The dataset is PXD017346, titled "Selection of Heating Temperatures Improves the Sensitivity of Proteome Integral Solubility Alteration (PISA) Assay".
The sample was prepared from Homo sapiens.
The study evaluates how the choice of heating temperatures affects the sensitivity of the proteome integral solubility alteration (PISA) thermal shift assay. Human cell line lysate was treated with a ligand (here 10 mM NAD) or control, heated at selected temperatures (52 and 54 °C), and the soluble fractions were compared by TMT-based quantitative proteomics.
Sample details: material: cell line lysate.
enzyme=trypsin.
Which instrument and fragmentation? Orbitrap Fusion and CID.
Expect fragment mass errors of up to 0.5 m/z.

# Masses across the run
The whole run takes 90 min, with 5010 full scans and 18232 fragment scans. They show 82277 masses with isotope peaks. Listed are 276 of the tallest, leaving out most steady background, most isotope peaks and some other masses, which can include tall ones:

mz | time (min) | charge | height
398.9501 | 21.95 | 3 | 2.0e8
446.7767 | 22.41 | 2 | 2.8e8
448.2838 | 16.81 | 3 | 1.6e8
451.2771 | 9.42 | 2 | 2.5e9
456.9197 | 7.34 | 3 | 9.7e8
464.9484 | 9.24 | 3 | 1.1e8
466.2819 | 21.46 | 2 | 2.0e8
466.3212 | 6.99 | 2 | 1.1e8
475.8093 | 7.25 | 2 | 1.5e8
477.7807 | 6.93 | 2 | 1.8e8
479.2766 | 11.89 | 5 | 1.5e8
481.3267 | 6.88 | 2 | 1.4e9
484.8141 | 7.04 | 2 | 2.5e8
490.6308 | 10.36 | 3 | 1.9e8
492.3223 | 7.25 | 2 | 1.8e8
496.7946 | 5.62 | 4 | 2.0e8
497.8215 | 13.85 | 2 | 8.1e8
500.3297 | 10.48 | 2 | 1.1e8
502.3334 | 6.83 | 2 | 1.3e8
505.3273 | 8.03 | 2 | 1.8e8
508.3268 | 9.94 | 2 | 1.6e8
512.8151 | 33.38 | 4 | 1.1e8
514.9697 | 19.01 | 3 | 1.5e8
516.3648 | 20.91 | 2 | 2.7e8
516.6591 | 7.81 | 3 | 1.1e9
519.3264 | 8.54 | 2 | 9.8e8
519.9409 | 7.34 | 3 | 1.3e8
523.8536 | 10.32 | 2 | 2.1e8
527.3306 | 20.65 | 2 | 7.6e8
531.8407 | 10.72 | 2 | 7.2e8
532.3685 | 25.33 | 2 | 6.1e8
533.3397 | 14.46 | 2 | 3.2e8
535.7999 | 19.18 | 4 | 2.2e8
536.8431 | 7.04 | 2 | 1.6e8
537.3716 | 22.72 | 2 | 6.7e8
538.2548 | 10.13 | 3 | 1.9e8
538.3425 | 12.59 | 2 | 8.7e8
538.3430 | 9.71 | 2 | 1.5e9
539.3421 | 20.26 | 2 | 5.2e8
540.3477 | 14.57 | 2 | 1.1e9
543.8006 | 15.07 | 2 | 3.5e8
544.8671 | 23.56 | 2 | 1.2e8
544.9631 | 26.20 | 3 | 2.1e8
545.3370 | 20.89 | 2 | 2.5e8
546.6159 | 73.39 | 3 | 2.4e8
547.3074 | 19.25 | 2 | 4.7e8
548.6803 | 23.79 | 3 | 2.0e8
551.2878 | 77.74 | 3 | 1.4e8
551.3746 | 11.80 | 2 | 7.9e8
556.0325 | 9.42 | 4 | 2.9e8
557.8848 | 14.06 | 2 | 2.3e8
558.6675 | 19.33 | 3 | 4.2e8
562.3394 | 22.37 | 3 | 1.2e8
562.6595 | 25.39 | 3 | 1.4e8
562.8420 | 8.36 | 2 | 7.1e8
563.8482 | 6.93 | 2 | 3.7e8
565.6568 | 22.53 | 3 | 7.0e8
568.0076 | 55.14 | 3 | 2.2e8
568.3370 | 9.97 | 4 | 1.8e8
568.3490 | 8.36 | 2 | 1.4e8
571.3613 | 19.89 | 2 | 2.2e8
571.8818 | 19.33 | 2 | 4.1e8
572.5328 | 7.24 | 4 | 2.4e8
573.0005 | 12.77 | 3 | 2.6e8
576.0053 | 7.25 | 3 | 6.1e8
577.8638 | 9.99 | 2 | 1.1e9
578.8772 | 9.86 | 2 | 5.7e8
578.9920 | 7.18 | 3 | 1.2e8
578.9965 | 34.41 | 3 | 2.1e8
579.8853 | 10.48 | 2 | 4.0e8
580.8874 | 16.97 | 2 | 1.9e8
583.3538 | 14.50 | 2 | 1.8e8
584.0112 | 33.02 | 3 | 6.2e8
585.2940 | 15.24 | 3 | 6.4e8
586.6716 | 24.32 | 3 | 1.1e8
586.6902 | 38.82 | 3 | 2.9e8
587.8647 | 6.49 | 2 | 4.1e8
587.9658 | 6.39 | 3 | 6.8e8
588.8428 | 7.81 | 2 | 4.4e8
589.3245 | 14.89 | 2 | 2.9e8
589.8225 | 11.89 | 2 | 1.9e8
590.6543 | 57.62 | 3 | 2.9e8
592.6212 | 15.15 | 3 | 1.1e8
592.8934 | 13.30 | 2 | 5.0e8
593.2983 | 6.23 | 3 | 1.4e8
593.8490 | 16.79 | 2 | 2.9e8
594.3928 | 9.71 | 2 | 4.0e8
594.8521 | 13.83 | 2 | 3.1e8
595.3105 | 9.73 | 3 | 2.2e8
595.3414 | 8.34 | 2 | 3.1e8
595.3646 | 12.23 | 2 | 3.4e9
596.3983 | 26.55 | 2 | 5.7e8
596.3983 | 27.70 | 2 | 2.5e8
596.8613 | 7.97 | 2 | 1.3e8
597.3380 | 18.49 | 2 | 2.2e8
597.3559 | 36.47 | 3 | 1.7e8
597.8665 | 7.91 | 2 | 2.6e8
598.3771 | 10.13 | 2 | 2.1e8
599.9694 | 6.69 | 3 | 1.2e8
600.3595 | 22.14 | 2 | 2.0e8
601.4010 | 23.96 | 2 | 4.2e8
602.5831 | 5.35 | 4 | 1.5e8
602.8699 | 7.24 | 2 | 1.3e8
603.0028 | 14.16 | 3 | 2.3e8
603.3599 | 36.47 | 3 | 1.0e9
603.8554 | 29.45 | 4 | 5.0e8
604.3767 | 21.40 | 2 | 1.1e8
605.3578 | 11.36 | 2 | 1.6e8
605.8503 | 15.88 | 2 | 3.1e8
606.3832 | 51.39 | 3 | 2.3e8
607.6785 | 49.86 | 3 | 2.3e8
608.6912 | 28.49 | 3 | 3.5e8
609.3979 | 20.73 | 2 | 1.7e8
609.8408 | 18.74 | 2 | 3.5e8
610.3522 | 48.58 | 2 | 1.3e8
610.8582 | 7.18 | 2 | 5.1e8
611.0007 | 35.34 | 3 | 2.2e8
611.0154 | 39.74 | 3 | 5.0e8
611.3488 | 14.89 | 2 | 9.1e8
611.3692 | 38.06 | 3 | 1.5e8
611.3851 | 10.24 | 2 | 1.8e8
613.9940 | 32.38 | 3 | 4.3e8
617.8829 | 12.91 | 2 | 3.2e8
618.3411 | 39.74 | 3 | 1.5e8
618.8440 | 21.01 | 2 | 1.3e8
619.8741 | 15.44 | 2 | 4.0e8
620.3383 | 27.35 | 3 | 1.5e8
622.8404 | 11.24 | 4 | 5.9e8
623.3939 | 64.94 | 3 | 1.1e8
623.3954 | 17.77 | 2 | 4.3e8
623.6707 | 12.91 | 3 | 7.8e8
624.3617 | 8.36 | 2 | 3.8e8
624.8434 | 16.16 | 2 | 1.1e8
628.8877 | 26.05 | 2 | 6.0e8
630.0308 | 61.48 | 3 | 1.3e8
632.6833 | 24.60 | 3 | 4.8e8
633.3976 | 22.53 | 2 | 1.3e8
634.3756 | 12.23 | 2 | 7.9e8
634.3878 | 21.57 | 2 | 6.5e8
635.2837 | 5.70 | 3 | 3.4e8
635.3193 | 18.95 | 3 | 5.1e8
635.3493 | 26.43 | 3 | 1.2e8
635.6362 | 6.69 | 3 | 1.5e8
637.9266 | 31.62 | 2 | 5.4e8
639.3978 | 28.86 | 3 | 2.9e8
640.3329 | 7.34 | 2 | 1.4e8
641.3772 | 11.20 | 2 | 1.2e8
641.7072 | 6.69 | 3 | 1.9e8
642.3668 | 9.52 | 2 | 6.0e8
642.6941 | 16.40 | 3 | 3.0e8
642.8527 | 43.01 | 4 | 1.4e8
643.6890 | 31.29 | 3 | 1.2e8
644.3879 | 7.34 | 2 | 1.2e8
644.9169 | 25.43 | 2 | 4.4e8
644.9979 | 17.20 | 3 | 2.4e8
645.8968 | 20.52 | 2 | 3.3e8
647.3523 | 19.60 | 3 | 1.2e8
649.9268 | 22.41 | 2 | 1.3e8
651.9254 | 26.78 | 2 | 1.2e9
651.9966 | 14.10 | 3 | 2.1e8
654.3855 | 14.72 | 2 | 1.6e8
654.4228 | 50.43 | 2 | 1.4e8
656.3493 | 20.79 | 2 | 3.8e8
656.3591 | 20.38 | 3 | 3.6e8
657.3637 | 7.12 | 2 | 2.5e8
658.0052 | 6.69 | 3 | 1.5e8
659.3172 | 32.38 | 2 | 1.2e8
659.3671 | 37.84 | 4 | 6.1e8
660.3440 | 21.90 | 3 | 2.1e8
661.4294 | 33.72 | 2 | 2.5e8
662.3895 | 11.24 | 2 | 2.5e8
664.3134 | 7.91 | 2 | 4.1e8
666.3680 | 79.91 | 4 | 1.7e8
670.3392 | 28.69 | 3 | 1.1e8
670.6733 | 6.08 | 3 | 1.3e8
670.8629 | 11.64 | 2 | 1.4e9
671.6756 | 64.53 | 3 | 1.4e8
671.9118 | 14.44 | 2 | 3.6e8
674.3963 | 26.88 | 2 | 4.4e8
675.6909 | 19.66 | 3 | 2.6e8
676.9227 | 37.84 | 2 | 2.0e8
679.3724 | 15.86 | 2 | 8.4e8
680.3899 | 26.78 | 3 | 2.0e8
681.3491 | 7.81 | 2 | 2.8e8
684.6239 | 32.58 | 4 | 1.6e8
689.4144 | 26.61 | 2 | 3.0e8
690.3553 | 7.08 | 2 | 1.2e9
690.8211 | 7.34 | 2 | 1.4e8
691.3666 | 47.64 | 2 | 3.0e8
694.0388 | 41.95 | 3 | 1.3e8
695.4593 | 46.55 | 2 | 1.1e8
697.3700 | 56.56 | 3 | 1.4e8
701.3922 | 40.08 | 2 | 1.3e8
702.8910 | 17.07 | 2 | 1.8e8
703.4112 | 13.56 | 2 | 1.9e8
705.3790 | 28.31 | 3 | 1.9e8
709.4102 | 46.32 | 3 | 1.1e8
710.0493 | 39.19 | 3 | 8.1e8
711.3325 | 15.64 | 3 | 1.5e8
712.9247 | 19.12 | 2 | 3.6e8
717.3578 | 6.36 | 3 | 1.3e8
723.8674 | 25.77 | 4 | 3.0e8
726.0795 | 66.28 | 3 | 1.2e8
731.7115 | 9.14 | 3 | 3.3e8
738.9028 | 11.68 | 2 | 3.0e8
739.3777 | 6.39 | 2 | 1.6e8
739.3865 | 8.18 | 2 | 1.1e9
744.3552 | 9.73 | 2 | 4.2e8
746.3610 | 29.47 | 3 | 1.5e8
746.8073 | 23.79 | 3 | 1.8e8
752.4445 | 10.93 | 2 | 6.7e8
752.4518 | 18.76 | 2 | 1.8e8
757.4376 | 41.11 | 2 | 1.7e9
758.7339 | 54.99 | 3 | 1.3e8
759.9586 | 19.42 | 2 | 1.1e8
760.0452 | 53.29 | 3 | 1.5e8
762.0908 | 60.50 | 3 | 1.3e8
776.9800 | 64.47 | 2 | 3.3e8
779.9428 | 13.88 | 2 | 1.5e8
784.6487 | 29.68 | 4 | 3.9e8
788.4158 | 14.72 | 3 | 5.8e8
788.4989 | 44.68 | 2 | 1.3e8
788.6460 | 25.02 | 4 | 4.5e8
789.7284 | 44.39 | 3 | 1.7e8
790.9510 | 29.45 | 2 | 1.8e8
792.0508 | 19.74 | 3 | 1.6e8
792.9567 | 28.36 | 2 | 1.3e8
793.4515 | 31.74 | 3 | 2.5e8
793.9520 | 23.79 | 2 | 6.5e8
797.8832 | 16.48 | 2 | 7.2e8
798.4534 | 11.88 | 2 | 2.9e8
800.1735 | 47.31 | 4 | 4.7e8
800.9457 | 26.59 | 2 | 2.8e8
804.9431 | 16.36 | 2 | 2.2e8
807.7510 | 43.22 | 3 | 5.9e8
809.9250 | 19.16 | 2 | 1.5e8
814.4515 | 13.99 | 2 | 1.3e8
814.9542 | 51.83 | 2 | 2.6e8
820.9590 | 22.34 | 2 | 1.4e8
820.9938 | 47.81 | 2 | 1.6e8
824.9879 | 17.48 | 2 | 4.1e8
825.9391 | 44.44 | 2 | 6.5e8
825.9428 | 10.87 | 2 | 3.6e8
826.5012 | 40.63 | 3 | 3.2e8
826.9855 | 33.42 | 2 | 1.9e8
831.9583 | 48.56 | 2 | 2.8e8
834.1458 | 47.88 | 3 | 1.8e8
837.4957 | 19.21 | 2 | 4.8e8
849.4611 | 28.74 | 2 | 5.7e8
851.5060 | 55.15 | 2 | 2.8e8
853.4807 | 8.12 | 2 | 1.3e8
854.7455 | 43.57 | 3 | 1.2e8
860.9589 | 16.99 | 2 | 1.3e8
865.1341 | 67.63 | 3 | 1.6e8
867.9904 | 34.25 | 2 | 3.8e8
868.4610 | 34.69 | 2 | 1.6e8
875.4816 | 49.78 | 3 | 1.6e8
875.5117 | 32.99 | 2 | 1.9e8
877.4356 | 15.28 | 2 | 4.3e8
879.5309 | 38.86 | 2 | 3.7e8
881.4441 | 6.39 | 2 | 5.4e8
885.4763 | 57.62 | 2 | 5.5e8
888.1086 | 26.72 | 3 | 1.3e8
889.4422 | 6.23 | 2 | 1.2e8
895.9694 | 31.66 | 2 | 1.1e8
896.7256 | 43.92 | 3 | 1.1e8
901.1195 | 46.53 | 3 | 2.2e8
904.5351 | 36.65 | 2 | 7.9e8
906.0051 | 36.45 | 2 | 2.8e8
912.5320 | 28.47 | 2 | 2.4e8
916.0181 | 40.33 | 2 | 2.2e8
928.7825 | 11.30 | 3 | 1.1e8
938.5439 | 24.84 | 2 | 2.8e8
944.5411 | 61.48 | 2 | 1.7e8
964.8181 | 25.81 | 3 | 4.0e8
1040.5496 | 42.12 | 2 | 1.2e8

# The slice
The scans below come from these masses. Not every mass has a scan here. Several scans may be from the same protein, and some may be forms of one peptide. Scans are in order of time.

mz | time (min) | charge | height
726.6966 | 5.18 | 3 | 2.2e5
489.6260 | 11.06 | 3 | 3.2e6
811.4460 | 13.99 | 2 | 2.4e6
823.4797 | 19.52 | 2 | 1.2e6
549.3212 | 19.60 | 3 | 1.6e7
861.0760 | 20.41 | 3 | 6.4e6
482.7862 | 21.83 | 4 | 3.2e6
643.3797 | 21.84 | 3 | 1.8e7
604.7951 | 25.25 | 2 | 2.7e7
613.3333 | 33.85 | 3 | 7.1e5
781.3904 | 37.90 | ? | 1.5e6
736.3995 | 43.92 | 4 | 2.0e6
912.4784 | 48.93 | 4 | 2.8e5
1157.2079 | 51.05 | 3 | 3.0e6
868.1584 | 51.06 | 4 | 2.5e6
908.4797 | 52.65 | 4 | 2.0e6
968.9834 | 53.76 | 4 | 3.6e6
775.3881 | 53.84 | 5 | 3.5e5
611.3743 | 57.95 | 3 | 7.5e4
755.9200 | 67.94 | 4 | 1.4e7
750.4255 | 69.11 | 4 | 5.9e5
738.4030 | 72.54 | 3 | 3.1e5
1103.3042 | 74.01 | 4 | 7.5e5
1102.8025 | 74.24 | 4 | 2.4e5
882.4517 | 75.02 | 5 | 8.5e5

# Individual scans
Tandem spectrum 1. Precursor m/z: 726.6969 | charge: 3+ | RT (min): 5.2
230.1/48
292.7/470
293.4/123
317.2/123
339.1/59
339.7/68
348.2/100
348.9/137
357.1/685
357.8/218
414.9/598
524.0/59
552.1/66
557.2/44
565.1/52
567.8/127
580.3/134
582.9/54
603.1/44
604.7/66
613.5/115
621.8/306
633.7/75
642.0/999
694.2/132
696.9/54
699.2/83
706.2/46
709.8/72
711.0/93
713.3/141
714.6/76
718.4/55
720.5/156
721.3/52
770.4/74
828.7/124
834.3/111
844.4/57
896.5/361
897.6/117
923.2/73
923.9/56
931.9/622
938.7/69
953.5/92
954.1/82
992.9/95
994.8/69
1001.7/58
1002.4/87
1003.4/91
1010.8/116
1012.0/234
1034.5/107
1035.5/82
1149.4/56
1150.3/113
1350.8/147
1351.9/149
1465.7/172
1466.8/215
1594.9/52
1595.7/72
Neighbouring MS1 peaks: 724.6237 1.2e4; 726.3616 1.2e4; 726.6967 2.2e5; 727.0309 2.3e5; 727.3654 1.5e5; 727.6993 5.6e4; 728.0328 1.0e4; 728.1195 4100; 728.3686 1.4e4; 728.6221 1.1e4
What each peak is:
  292.7 y5²⁺
  713.3 y6
  357.1 y6²⁺
  414.9 y7²⁺
  565.1 y11²⁺
  613.5 y12²⁺
  642.0 y13²⁺
  706.2 y14²⁺
  770.4 y16²⁺
  834.3 y18²⁺
  931.9 y20²⁺
  621.8 y20³⁺
  317.2 b1
  896.5 b8
  953.5 b9
  582.9 b12²⁺
  1350.8 b14
  1465.7 b15
  1594.9 b16
  1002.4 b20²⁺
  897.6 b8 M+1
  1351.9 b14 M+1
Best match: (tmt)-SPPGAAGEGPGGADDEGPVRR (prob. 0.99)
From: Protein phosphatase 1 regulatory subunit 14B (PPP1R14B, Q96C90)

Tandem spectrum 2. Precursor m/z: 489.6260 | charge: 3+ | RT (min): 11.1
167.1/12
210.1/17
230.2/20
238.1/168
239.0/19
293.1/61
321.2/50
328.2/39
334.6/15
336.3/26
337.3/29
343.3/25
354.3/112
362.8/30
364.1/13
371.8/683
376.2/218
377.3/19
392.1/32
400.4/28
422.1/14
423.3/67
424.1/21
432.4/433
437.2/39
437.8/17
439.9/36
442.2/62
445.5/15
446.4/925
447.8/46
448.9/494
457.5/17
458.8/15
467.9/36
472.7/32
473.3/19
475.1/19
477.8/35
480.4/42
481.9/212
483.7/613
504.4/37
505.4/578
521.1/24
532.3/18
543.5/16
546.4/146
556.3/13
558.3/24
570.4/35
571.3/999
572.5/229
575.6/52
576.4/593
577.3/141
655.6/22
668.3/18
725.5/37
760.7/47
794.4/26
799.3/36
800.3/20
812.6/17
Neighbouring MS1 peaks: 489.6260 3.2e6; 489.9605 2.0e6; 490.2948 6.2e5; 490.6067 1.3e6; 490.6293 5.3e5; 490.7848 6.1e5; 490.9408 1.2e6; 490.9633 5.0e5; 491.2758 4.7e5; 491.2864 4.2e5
What each peak is:
  376.2 y1
  505.4 y2
  576.4 y3
  371.8 y5²⁺
  799.3 y6
  400.4 y6²⁺
  448.9 y7²⁺
  343.3 b1
  442.2 b2
  571.3 b3
  725.5 b5
  794.4 b6
  446.4 b7²⁺
  481.9 b8²⁺
  546.4 b9²⁺
  558.3 y3-H2O
  354.3 b5-H2O²⁺
  483.7 precursor-H2O³⁺
  377.3 y1 M+1
  577.3 y3 M+1
  800.3 y6 M+1
Best match: (tmt)-LVEPGS(-h2o)PAEK(tmt) (prob. 0.70)
From: Na(+)/H(+) exchange regulatory cofactor NHE-RF1 (NHERF1, O14745), if the peptide is right

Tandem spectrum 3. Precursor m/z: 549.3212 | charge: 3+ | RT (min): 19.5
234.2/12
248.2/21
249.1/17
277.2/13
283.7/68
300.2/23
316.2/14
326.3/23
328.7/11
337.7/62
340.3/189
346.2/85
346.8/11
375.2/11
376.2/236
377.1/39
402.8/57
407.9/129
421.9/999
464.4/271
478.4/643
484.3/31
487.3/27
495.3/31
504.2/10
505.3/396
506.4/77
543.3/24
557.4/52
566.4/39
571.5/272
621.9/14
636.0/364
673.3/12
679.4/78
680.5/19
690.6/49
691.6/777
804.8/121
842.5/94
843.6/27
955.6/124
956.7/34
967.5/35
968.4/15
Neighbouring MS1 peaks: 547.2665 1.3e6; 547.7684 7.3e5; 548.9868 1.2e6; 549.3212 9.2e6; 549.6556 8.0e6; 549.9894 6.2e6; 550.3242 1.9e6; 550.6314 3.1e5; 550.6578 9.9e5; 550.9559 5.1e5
What each peak is:
  376.2 y1
  505.3 y2
  691.6 y3
  346.2 y3²⁺
  402.8 y4²⁺
  967.5 y5
  484.3 y5²⁺
  495.3 b2
  248.2 b2²⁺
  566.4 b3
  283.7 b3²⁺
  679.4 b4
  340.3 b4²⁺
  842.5 b5
  421.9 b5²⁺
  955.6 b6
  478.4 b6²⁺
  571.5 b7²⁺
  636.0 b8²⁺
  487.3 y2-H2O
  377.1 y1 M+1
  506.4 y2 M+1
  680.5 b4 M+1
  843.6 b5 M+1
  956.7 b6 M+1
  968.4 y5 M+1
Best match: (tmt)-QHALYIWEK(tmt) (prob. 0.99)
From: Retinoblastoma-binding protein 5 (RBBP5, Q15291)

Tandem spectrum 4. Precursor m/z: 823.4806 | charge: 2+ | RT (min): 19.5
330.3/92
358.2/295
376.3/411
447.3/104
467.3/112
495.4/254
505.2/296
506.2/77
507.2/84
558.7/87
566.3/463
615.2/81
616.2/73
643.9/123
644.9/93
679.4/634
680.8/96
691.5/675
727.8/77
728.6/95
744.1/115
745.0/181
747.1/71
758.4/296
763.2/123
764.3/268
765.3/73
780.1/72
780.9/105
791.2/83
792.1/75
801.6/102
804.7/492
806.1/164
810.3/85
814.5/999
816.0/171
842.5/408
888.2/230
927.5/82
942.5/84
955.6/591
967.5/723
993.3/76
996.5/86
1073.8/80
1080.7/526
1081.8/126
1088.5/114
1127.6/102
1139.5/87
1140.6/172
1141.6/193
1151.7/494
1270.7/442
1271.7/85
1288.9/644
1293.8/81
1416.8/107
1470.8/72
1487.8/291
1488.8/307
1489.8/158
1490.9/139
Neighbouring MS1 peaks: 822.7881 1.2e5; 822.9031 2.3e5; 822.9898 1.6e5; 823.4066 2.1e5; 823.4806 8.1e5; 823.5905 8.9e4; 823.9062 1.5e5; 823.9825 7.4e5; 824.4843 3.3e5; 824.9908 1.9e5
The same neutral mass as scan 3, at another charge and at about the same time. The peaks in common include scan 3's b3, b4, b5, b6, y1, y2, y3 and y5.
What each peak is:
  376.3 y1
  505.2 y2
  691.5 y3
  804.7 y4
  967.5 y5
  1080.7 y6
  1151.7 y7
  1288.9 y8
  358.2 b1
  495.4 b2
  566.3 b3
  679.4 b4
  842.5 b5
  955.6 b6
  1141.6 b7
  1270.7 b8
  330.3 a1
  467.3 a2
  814.5 precursor-H2O²⁺
  506.2 y2 M+1
  1081.8 y6 M+1
  1271.7 b8 M+1
Best match: (tmt)-QHALYIWEK(tmt) (prob. 0.99)
From: Retinoblastoma-binding protein 5 (RBBP5, Q15291)

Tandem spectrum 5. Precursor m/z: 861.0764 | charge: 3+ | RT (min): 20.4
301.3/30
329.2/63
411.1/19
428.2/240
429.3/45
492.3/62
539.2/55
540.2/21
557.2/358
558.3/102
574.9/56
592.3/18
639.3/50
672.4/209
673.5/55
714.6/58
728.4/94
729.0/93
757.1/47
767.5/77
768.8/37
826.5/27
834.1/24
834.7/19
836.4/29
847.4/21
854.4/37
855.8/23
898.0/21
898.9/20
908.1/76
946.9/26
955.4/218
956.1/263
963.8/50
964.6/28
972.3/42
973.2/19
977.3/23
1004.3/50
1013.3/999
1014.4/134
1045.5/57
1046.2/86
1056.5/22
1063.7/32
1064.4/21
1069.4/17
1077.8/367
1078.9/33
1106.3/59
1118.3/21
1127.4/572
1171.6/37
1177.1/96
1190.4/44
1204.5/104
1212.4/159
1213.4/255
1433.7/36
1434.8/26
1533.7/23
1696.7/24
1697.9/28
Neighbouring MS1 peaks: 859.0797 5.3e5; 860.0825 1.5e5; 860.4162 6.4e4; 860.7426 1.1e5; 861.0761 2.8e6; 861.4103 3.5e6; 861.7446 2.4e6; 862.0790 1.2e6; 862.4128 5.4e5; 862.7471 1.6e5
What each peak is: no assignments
Best match: unknown

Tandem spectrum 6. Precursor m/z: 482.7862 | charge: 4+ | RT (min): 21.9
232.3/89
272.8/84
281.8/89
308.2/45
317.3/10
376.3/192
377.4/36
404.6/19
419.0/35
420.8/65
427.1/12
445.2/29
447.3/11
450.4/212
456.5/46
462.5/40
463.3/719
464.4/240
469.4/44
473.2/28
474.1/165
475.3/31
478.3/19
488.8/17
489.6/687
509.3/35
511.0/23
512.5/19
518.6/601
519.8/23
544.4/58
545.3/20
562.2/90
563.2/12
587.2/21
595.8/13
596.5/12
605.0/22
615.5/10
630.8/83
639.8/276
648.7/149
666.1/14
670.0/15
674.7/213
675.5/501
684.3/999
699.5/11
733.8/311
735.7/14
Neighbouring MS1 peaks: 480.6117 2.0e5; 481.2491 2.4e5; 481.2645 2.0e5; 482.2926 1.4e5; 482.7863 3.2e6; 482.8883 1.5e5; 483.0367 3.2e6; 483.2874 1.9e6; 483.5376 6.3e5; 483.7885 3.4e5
What each peak is:
  376.3 y1
  463.3 y2
  232.3 y2²⁺
  562.2 y3
  281.8 y3²⁺
  511.0 b7²⁺
  605.0 b9²⁺
  648.7 b10²⁺
  684.3 b11²⁺
  733.8 b12²⁺
  544.4 y3-H2O
  639.8 b10-NH3²⁺ or b10-H2O²⁺
  377.4 y1 M+1
  464.4 y2 M+1
  545.3 y3-H2O M+1
  563.2 y3 M+1
Best match: (tmt)-LNLEHIATSSAVSK(tmt) (prob. 0.99)
From: Vacuolar protein sorting-associated protein 35 (VPS35, Q96QK1)

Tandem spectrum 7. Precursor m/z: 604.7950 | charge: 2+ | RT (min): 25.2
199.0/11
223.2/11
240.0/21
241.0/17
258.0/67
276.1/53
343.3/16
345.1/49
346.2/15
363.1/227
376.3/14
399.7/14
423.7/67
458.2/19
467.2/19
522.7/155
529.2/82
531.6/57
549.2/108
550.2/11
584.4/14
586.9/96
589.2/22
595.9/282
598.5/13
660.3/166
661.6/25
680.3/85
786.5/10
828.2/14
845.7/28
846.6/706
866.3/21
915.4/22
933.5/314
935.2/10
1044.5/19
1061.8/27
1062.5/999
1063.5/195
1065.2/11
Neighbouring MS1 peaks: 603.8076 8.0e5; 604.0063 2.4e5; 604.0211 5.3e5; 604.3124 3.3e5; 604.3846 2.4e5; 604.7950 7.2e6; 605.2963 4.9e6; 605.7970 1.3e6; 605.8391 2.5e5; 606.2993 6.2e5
What each peak is:
  276.1 y2
  363.1 y3
  549.2 y4
  680.3 y5
  866.3 y7
  529.2 b3
  660.3 b4
  846.6 b5
  933.5 b6
  1062.5 b7
  258.0 y2-H2O
  345.1 y3-H2O
  915.4 b6-H2O
  595.9 precursor-H2O²⁺
  550.2 y4 M+1
  1063.5 b7 M+1
Best match: (tmt)-LGEMWSEQ (prob. 0.99)
From: High mobility group protein B2 (HMGB2, P26583)

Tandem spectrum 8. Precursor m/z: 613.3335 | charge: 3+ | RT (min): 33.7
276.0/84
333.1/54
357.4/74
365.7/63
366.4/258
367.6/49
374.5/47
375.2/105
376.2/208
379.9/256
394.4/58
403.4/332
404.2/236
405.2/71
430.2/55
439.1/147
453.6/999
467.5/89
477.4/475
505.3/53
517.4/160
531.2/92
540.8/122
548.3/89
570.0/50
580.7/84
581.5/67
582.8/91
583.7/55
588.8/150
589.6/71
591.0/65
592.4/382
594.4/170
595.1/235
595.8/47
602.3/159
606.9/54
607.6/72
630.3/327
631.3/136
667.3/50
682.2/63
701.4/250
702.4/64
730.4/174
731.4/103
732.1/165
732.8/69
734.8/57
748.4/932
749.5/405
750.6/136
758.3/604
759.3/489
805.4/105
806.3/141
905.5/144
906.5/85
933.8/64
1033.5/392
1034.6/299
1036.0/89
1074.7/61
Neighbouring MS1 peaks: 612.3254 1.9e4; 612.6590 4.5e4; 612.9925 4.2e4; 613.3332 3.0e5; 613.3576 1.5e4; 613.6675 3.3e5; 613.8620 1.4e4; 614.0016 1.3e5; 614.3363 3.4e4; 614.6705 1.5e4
What each peak is: no assignments
Best match: no peptide assigned

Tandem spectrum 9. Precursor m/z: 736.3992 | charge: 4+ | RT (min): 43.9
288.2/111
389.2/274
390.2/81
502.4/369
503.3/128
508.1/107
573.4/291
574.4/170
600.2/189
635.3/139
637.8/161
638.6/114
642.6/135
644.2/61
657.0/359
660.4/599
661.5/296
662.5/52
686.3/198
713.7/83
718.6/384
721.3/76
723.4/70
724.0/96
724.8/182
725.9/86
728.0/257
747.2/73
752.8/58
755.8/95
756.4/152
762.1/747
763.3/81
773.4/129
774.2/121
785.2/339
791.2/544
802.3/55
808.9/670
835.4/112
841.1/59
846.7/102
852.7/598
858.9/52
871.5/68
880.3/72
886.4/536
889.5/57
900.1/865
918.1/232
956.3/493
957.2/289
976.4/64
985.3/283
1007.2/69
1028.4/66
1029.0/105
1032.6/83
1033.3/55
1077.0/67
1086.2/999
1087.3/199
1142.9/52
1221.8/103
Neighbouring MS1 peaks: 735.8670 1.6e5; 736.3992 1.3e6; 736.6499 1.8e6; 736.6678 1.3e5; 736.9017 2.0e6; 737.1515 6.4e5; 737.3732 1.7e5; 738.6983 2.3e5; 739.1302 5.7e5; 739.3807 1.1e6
What each peak is:
  288.2 y2
  389.2 y3
  502.4 y4
  573.4 y5
  660.4 y6
  773.4 y7
  1032.6 y10
  637.8 y12²⁺
  835.4 b12²⁺
  956.3 b14²⁺
  756.4 y7-NH3
  686.3 b4 or y13-H2O²⁺
  390.2 y3 M+1
  503.3 y4 M+1
  661.5 y6 M+1
Best match: (tmt)-TNIQNLNQLREDELGSDISALTLR (prob. 0.90)
From: A-kinase anchor protein 9 (AKAP9, Q99996)

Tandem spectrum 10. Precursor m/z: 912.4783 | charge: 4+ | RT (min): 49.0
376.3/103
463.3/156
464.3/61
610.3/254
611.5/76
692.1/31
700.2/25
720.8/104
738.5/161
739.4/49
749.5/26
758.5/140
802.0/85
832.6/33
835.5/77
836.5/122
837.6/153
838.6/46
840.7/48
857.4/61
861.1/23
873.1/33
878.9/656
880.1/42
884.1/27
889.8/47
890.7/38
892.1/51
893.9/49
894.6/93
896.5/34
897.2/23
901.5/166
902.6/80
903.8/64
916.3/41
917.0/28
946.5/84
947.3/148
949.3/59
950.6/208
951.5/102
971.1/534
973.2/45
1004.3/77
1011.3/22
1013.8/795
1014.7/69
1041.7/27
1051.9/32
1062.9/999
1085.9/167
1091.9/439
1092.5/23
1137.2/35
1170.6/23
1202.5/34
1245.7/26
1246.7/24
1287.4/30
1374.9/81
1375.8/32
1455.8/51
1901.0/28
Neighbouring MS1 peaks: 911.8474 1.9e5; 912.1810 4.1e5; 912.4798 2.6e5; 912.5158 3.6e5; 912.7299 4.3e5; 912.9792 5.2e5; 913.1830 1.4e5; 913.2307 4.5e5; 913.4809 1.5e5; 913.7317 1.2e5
What each peak is:
  376.3 y1
  463.3 y2
  610.3 y3
  738.5 y4
  901.5 y5
  832.6 b13²⁺
  946.5 b15²⁺
  720.8 b18³⁺
  758.5 b19³⁺
  802.0 b20³⁺
  878.9 b22³⁺ or y13²⁺
  464.3 y2 M+1
  739.4 y4 M+1
  902.6 y5 M+1
Best match: (tmt)-M(ox)HAAYIRPGGVHQDLPLGLMDDIYQFSK(tmt) (prob. 0.95)
From: NADH dehydrogenase [ubiquinone] iron-sulfur protein 2, mitochondrial (NDUFS2, O75306)

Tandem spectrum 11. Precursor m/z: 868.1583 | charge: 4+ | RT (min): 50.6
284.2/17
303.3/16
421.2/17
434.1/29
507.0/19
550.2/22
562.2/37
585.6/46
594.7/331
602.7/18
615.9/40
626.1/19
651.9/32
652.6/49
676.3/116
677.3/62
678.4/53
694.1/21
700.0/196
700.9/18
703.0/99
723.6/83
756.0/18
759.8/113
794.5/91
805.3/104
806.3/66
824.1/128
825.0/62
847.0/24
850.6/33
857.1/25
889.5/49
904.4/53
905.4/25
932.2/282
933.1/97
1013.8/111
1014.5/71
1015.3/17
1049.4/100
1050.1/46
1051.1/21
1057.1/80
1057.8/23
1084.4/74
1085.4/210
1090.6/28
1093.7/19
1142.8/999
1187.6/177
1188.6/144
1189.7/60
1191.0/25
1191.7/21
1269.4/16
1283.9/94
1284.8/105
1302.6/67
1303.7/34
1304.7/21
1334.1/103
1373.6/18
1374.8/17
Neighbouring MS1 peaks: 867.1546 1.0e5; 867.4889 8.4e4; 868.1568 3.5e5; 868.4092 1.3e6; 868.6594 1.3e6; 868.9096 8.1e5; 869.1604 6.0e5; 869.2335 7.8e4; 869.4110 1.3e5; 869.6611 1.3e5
What each peak is:
  434.1 y3
  562.2 y4
  805.3 y6
  904.4 y7
  1090.6 y8
  1187.6 y9
  594.7 y9²⁺
  1302.6 y10
  651.9 y10²⁺
  1373.6 y11
  703.0 b10²⁺
  759.8 b11²⁺
  824.1 b12²⁺
  932.2 b14²⁺
  1013.8 b15²⁺
  1049.4 b16²⁺
  1283.9 b20²⁺
  1085.4 b7-H2O
  806.3 y6 M+1
  905.4 y7 M+1
  1188.6 y9 M+1
  1303.7 y10 M+1
  1374.8 y11 M+1
Best match: (tmt)-RDAANC(cam)WTSLLESEYAADPWVQDQMQR (prob. 0.99)
From: NudC domain-containing protein 2 (NUDCD2, Q8WVJ2)

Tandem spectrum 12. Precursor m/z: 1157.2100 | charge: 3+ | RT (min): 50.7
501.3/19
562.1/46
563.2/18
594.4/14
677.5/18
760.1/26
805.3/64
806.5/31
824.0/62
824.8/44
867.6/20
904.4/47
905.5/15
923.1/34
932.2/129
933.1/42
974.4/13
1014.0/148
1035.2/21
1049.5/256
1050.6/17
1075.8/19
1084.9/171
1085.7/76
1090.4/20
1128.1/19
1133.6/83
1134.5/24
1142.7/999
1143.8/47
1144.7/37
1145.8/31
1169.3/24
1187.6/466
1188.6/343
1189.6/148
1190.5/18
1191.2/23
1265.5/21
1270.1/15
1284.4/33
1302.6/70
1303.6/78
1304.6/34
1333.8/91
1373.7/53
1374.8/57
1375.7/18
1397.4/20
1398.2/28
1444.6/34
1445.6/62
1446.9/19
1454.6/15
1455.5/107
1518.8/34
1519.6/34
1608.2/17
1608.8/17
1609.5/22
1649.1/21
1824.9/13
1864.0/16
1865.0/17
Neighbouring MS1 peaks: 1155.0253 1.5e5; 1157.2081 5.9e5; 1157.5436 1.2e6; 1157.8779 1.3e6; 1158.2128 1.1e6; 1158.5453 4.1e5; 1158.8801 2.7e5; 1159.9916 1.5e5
Same neutral mass as scan 11, in a different charge state and at about the same time. The peaks in common include scan 11's b14²⁺, y4, y6, y7, y8, y9, y10 and y11.
What each peak is:
  562.1 y4
  805.3 y6
  904.4 y7
  1090.4 y8
  1187.6 y9
  1302.6 y10
  1373.7 y11
  1444.6 y12
  501.3 b2
  824.0 b12²⁺
  932.2 b14²⁺
  1084.9 b17²⁺
  1518.8 b24²⁺
  923.1 b14-H2O²⁺
  1445.6 b23-H2O²⁺
  563.2 y4 M+1
  905.5 y7 M+1
  1188.6 y9 M+1
Best match: (tmt)-RDAANC(cam)WTSLLESEYAADPWVQDQMQR (prob. 0.99)
From: NudC domain-containing protein 2 (NUDCD2, Q8WVJ2)

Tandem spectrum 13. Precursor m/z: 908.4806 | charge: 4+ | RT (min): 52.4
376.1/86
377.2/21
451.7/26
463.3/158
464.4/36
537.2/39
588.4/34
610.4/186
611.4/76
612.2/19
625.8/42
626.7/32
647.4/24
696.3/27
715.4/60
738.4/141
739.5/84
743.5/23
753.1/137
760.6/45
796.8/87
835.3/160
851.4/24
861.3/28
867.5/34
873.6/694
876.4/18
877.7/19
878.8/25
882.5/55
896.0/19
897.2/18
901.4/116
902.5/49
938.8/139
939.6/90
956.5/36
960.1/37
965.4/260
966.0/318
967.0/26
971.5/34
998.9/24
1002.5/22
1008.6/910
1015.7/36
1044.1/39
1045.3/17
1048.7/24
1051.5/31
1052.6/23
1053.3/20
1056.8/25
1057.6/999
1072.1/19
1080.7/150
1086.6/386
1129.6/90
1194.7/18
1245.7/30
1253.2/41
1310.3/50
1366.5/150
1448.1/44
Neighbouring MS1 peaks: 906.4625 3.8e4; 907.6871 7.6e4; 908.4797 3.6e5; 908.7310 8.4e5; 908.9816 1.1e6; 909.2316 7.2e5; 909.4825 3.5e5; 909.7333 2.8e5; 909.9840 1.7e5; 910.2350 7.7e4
Relative to scan 10, the neutral mass is about 15.99 Da lighter. Shared peaks include that scan's y1, y2, y3, y4 and y5. Moved by the same mass, divided by the ion's charge: scan 10's b15²⁺ to 938.8, b19³⁺ to 753.1.
What each peak is:
  376.1 y1
  463.3 y2
  610.4 y3
  738.4 y4
  901.4 y5
  1129.6 y7
  938.8 b15²⁺
  753.1 b19³⁺
  965.4 b24³⁺
  377.2 y1 M+1
  464.4 y2 M+1
  611.4 y3 M+1
  739.5 y4 M+1
  902.5 y5 M+1
Best match: (tmt)-MHAAYIRPGGVHQDLPLGLMDDIYQFSK(tmt) (prob. 0.99)
From: NADH dehydrogenase [ubiquinone] iron-sulfur protein 2, mitochondrial (NDUFS2, O75306)

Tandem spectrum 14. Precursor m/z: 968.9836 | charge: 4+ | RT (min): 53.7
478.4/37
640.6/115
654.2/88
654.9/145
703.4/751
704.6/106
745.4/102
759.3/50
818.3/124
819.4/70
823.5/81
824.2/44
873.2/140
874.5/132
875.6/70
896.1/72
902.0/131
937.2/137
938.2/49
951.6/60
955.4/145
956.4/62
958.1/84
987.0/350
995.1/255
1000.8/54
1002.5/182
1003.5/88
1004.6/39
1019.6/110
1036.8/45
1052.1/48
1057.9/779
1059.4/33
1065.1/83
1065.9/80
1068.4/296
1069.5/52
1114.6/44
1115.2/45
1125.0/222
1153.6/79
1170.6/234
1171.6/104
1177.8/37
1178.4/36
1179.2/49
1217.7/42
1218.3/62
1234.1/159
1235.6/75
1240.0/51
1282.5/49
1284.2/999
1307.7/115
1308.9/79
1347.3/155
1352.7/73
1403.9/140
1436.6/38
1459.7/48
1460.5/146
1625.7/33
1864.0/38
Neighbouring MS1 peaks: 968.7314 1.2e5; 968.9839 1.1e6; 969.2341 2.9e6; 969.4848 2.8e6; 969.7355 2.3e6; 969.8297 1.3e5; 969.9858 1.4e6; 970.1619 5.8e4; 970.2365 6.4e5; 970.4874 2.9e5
What each peak is:
  703.4 y6
  818.3 y7
  955.4 y8
  478.4 y8²⁺
  1068.4 y9
  1625.7 y14
  951.6 y16²⁺
  1065.1 y19²⁺
  1114.6 y20²⁺
  1178.4 y21²⁺
  1235.6 y22²⁺
  958.1 y26³⁺
  745.4 b4
  1002.5 b6
  1170.6 b8
  1307.7 b9
  654.2 b9²⁺
  759.3 b11²⁺
  823.5 b12²⁺
  873.2 b13²⁺
  937.2 b15²⁺
  987.0 b16²⁺
  1125.0 b18²⁺
  1217.7 b20²⁺
  1459.7 b24²⁺
  1019.6 b25³⁺
  1057.9 b26³⁺
  1153.6 b8-NH3
  704.6 y6 M+1
  819.4 y7 M+1
  956.4 y8 M+1
  1003.5 b6 M+1
  1069.5 y9 M+1
  1171.6 b8 M+1
  1308.9 b9 M+1
Best match: (tmt)-LWSEEQPAHPLQVGAVYLGEEELLHDPMGQDR (prob. 0.99)
From: Thioredoxin domain-containing protein 15 (TXNDC15, Q96J42)

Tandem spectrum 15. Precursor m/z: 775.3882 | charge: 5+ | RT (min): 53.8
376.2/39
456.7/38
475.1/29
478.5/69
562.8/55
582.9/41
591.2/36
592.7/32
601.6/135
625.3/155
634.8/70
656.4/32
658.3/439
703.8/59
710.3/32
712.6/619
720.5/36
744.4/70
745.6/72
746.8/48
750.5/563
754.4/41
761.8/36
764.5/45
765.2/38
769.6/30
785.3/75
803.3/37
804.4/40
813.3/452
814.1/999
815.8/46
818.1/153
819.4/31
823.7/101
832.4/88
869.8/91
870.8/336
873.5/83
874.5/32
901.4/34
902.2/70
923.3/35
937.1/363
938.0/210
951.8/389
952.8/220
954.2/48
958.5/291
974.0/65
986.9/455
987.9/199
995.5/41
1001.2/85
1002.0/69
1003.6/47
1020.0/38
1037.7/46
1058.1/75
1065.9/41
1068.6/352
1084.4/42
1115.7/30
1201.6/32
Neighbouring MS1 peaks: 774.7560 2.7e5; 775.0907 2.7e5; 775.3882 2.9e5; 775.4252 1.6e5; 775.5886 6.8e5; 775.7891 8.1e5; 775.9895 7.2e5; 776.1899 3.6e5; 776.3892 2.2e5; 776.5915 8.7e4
Same neutral mass as scan 14, at another charge and at about the same time. Recurring here: scan 14's b4, b12²⁺, b15²⁺, b16²⁺, y9 and y16²⁺.
What each peak is:
  1068.6 y9
  951.8 y16²⁺
  1001.2 y17²⁺
  745.6 b4
  823.7 b12²⁺
  937.1 b15²⁺
  986.9 b16²⁺
Best match: (tmt)-LWSEEQPAHPLQVGAVYLGEEELLHDPMGQDR (prob. 0.98)
From: Thioredoxin domain-containing protein 15 (TXNDC15, Q96J42)

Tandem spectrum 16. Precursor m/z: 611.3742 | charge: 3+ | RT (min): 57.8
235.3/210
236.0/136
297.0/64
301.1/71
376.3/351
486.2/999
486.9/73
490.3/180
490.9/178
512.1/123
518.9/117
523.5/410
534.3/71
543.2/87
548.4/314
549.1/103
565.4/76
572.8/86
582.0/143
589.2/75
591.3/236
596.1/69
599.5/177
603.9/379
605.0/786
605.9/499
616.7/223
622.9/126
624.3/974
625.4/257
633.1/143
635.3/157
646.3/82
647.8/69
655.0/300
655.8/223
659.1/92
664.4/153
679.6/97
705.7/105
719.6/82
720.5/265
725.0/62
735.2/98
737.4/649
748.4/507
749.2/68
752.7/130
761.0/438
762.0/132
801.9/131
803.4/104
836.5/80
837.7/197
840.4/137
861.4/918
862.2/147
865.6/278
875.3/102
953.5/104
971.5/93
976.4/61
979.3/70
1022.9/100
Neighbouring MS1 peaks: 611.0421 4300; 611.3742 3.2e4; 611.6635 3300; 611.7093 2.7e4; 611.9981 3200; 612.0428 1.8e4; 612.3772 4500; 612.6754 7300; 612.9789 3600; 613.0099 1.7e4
What each peak is:
  376.3 y1
  624.3 y3
  737.4 y4
  971.5 y6
  486.2 y6²⁺
  599.5 y8²⁺
  664.4 y9²⁺
  635.3 b3
  748.4 b4
  861.4 b5
  548.4 b7²⁺
  605.0 b8²⁺
  646.3 b9-H2O²⁺
  625.4 y3 M+1
  749.2 b4 M+1
Best match: (tmt)-IYELLPHITFK(tmt) (prob. 0.99)
From: Eukaryotic translation initiation factor 4E type 3 (EIF4E3, Q8N5X7)

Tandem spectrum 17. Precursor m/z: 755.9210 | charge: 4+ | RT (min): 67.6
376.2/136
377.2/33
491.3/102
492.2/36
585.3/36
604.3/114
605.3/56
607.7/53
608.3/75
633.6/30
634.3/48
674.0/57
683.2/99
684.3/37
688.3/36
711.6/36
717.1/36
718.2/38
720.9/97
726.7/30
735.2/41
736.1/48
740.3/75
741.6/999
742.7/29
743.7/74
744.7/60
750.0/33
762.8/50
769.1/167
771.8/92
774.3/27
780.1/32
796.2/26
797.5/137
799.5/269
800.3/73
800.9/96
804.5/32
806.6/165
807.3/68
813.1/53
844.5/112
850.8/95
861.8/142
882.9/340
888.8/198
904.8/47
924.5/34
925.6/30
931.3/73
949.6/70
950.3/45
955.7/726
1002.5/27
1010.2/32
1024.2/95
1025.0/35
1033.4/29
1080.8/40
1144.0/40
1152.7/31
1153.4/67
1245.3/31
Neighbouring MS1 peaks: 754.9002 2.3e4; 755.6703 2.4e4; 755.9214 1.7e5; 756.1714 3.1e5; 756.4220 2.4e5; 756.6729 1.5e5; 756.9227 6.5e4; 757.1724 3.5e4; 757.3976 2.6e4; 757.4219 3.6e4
What each peak is: no assignments
Best match: unassigned

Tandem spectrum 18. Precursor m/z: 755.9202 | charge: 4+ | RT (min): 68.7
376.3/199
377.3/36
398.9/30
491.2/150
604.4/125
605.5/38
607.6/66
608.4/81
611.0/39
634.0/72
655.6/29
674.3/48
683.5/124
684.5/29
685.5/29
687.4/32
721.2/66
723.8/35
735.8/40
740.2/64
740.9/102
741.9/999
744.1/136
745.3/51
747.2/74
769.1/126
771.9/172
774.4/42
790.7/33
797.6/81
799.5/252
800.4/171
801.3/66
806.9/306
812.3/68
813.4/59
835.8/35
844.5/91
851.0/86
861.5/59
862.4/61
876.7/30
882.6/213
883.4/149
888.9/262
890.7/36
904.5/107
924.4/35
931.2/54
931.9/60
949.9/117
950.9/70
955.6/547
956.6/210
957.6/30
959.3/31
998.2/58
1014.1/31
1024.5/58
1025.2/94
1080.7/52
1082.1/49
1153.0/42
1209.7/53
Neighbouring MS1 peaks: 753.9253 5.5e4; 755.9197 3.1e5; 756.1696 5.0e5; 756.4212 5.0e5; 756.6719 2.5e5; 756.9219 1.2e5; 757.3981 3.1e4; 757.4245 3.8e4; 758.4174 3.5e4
What each peak is: no assignments
Best match: no peptide assigned

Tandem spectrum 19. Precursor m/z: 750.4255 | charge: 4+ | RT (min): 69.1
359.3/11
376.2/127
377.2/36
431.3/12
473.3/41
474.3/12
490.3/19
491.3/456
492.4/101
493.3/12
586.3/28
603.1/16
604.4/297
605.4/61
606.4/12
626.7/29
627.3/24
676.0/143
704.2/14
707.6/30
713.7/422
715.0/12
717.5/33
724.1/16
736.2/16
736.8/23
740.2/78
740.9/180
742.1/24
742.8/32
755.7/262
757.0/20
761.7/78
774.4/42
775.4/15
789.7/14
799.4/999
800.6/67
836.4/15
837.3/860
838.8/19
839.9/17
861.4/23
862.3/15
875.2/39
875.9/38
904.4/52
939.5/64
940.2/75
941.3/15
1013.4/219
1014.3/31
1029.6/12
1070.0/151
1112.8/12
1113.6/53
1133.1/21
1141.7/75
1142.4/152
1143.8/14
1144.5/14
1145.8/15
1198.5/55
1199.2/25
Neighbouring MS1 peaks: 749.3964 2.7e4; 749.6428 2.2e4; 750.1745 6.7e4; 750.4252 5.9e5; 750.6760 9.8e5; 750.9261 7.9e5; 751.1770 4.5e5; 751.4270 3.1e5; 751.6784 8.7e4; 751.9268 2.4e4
What each peak is:
  376.2 y1
  491.3 y2
  604.4 y3
  717.5 y4
  774.4 y5
  861.4 y6
  799.4 b5
  740.9 b8²⁺
  1013.4 b13²⁺
  1070.0 b14²⁺
  1141.7 b16²⁺
  473.3 y2-H2O
  586.3 y3-H2O
  377.2 y1 M+1
  474.3 y2-H2O M+1
  492.4 y2 M+1
  605.4 y3 M+1
  775.4 y5 M+1
  862.3 y6 M+1
Best match: (tmt)-ELLVDC(cam)YK(tmt)PTEAFISGLLDK(tmt) (prob. 0.99)
From: Protein phosphatase 1 regulatory subunit 14B (PPP1R14B, Q96C90) (or a close relative)

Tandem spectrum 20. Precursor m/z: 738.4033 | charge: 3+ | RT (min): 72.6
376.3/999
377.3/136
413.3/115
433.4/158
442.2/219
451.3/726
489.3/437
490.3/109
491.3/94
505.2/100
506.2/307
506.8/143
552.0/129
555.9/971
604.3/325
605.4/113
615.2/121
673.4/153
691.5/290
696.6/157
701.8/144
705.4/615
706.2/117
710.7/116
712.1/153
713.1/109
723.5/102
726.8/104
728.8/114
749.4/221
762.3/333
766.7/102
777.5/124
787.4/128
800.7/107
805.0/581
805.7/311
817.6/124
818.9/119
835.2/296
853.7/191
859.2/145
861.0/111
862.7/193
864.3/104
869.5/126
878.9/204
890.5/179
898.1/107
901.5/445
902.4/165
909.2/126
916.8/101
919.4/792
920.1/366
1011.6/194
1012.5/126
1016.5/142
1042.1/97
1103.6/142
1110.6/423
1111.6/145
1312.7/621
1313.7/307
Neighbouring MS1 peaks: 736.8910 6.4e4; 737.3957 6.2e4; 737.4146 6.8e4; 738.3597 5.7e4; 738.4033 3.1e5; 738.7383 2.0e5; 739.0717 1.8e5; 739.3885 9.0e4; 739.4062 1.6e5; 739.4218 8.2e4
What each peak is:
  376.3 y1
  604.3 y3
  691.5 y4
  901.5 y6
  451.3 y6²⁺
  1016.5 y7
  1103.6 y8
  749.4 b4
  1011.6 b6
  1110.6 b7
  555.9 b7²⁺
  1312.7 b9
  705.4 b10²⁺
  762.3 b11²⁺
  805.7 b12²⁺
  919.4 b14²⁺
  673.4 y4-H2O
  489.3 y2 or b2
  377.3 y1 M+1
  605.4 y3 M+1
  902.4 y6 M+1
  1012.5 b6 M+1
  1111.6 b7 M+1
  1313.7 b9 M+1
Best match: (tmt)-C(cam)VLFDFVSDPLSDLK(tmt) (prob. 0.99)
From: Serine/threonine-protein phosphatase 2A 56 kDa regulatory subunit delta isoform (PPP2R5D, Q14738) (or a close relative)

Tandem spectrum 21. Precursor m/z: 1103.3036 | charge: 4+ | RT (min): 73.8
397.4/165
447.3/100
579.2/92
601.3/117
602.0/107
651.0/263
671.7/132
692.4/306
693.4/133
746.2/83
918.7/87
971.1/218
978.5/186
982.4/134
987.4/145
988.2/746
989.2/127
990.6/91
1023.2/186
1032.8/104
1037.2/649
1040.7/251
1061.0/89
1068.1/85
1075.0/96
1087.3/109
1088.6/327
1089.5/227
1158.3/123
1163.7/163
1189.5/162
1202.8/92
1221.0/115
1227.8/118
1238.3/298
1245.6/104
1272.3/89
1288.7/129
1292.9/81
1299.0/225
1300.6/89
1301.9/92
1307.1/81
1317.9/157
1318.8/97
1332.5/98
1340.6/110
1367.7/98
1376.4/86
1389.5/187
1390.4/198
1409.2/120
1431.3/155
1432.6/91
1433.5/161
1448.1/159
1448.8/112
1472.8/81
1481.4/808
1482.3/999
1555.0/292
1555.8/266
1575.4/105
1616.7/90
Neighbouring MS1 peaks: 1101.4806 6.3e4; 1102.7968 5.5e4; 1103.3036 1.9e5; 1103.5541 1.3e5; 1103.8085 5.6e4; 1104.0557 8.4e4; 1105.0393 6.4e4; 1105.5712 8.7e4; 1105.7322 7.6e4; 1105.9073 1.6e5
What each peak is:
  1245.6 y8
  1068.1 y16²⁺
  1340.6 y21²⁺
  1389.5 y22²⁺
  1432.6 y23²⁺
  1481.4 y24²⁺
  988.2 y24³⁺
  1555.0 y25²⁺
  1037.2 y25³⁺
  579.2 b2
  692.4 b3
  1088.6 b7
  1300.6 b9
  693.4 b3 M+1
  1089.5 b7 M+1
Best match: (tmt)-WYIPLADLVFPSPEESEASPQVHPFPDHELEDMK(tmt) picked at isotope +2 (prob. 0.90)
From: Active breakpoint cluster region-related protein (ABR, Q12979)

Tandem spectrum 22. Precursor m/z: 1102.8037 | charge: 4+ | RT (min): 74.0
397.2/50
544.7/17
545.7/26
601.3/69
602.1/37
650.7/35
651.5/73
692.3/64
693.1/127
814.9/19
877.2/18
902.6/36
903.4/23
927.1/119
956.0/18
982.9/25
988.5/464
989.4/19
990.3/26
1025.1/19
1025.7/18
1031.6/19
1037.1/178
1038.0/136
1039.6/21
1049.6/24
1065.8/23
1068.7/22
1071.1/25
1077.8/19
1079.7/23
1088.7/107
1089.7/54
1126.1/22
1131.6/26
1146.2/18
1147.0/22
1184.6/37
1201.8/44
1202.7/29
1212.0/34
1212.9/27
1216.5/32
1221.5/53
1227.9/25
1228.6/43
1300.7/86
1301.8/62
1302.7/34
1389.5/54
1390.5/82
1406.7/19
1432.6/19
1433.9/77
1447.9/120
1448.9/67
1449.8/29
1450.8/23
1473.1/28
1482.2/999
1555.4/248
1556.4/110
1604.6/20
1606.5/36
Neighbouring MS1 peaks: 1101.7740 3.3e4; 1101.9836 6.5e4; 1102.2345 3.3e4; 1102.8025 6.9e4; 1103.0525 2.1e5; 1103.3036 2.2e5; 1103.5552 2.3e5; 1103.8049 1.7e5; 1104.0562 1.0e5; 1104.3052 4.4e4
What each peak is:
  1389.5 y22²⁺
  1037.1 y25³⁺
  1604.6 y26²⁺
  902.6 b5
  1088.7 b7
  1201.8 b8
  1300.7 b9
  1447.9 b10
  1228.6 y8-NH3
  903.4 b5 M+1
  1089.7 b7 M+1
  1202.7 b8 M+1
  1301.8 b9 M+1
  1448.9 b10 M+1
Best match: (tmt)-WYIPLADLVFPSPEESEASPQVHPFPDHELEDMK(tmt) (prob. 0.90)
From: Active breakpoint cluster region-related protein (ABR, Q12979)

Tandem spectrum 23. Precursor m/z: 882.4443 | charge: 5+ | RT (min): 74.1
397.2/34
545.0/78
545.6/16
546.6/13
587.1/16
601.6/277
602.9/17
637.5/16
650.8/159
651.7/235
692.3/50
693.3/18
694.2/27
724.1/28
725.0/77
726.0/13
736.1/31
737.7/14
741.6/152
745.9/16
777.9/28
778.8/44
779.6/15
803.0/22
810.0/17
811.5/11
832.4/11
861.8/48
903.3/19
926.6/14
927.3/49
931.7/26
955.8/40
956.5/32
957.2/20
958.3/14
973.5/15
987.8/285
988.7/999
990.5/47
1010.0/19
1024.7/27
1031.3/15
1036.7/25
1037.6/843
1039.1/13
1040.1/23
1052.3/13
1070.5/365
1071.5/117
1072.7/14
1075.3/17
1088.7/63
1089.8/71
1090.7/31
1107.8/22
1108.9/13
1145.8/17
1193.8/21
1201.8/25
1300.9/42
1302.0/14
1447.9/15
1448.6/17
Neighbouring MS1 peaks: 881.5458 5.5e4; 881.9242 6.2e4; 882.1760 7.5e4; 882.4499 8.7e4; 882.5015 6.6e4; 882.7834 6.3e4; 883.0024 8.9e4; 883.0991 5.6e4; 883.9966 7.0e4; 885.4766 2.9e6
Same neutral mass as scan 22, in a different charge state and at about the same time. Recurring here: that scan's b7, b8 and b9.
What each peak is:
  1024.7 y15²⁺
  987.8 y24³⁺
  1107.8 y27³⁺
  692.3 b3
  1088.7 b7
  1201.8 b8
  601.6 b8²⁺
  1300.9 b9
  650.8 b9²⁺
  693.3 b3 M+1
  1302.0 b9 M+1
Best match: (tmt)-WYIPLADLVFPSPEESEASPQVHPFPDHELEDMK(tmt) (prob. 0.90)
From: Active breakpoint cluster region-related protein (ABR, Q12979)

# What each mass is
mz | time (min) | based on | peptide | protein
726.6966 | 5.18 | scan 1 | (tmt)-SPPGAAGEGPGGADDEGPVRR | PPP1R14B
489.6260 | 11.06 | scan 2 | (tmt)-LVEPGS(-h2o)PAEK(tmt) (uncertain) | NHERF1, if the peptide is right
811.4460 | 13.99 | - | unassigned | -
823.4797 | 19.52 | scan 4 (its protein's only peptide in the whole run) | (tmt)-QHALYIWEK(tmt) | RBBP5 (rests on one peptide)
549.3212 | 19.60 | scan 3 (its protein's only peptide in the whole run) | (tmt)-QHALYIWEK(tmt) | RBBP5 (rests on one peptide)
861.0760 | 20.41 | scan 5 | unassigned | -
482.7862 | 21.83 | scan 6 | (tmt)-LNLEHIATSSAVSK(tmt) | VPS35
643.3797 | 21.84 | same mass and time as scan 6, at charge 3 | (tmt)-LNLEHIATSSAVSK(tmt) | VPS35
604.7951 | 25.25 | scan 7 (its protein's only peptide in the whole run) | (tmt)-LGEMWSEQ | HMGB2 (rests on one peptide)
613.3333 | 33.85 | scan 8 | unassigned | -
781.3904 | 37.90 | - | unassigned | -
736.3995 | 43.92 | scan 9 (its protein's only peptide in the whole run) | (tmt)-TNIQNLNQLREDELGSDISALTLR | AKAP9 (rests on one peptide)
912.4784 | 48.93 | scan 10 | (tmt)-M(ox)HAAYIRPGGVHQDLPLGLMDDIYQFSK(tmt) | NDUFS2
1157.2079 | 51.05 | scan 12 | (tmt)-RDAANC(cam)WTSLLESEYAADPWVQDQMQR | NUDCD2
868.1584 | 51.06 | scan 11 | (tmt)-RDAANC(cam)WTSLLESEYAADPWVQDQMQR | NUDCD2
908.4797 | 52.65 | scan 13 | (tmt)-MHAAYIRPGGVHQDLPLGLMDDIYQFSK(tmt) | NDUFS2
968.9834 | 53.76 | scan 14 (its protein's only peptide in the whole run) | (tmt)-LWSEEQPAHPLQVGAVYLGEEELLHDPMGQDR | TXNDC15 (rests on one peptide)
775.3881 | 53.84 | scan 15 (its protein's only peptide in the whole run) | (tmt)-LWSEEQPAHPLQVGAVYLGEEELLHDPMGQDR | TXNDC15 (rests on one peptide)
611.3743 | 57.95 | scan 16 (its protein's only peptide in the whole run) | (tmt)-IYELLPHITFK(tmt) | EIF4E3 (rests on one peptide)
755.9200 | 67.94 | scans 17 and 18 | unassigned | -
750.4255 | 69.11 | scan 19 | (tmt)-ELLVDC(cam)YK(tmt)PTEAFISGLLDK(tmt) | PPP1R14B (or a close relative)
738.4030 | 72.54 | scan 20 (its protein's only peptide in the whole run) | (tmt)-C(cam)VLFDFVSDPLSDLK(tmt) | PPP2R5D (or a close relative) (rests on one peptide)
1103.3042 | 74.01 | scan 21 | (tmt)-WYIPLADLVFPSPEESEASPQVHPFPDHELEDMK(tmt) picked at isotope +2 | ABR
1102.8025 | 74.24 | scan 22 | (tmt)-WYIPLADLVFPSPEESEASPQVHPFPDHELEDMK(tmt) | ABR
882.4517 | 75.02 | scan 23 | (tmt)-WYIPLADLVFPSPEESEASPQVHPFPDHELEDMK(tmt) | ABR

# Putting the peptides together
- Scans 1 and 19: 2 peptides of Protein phosphatase 1 regulatory subunit 14B (PPP1R14B, Q96C90). These scans cover residues 32-52 and 115-134 of its 147 residues. 1 of the peptides could also come from a close relative.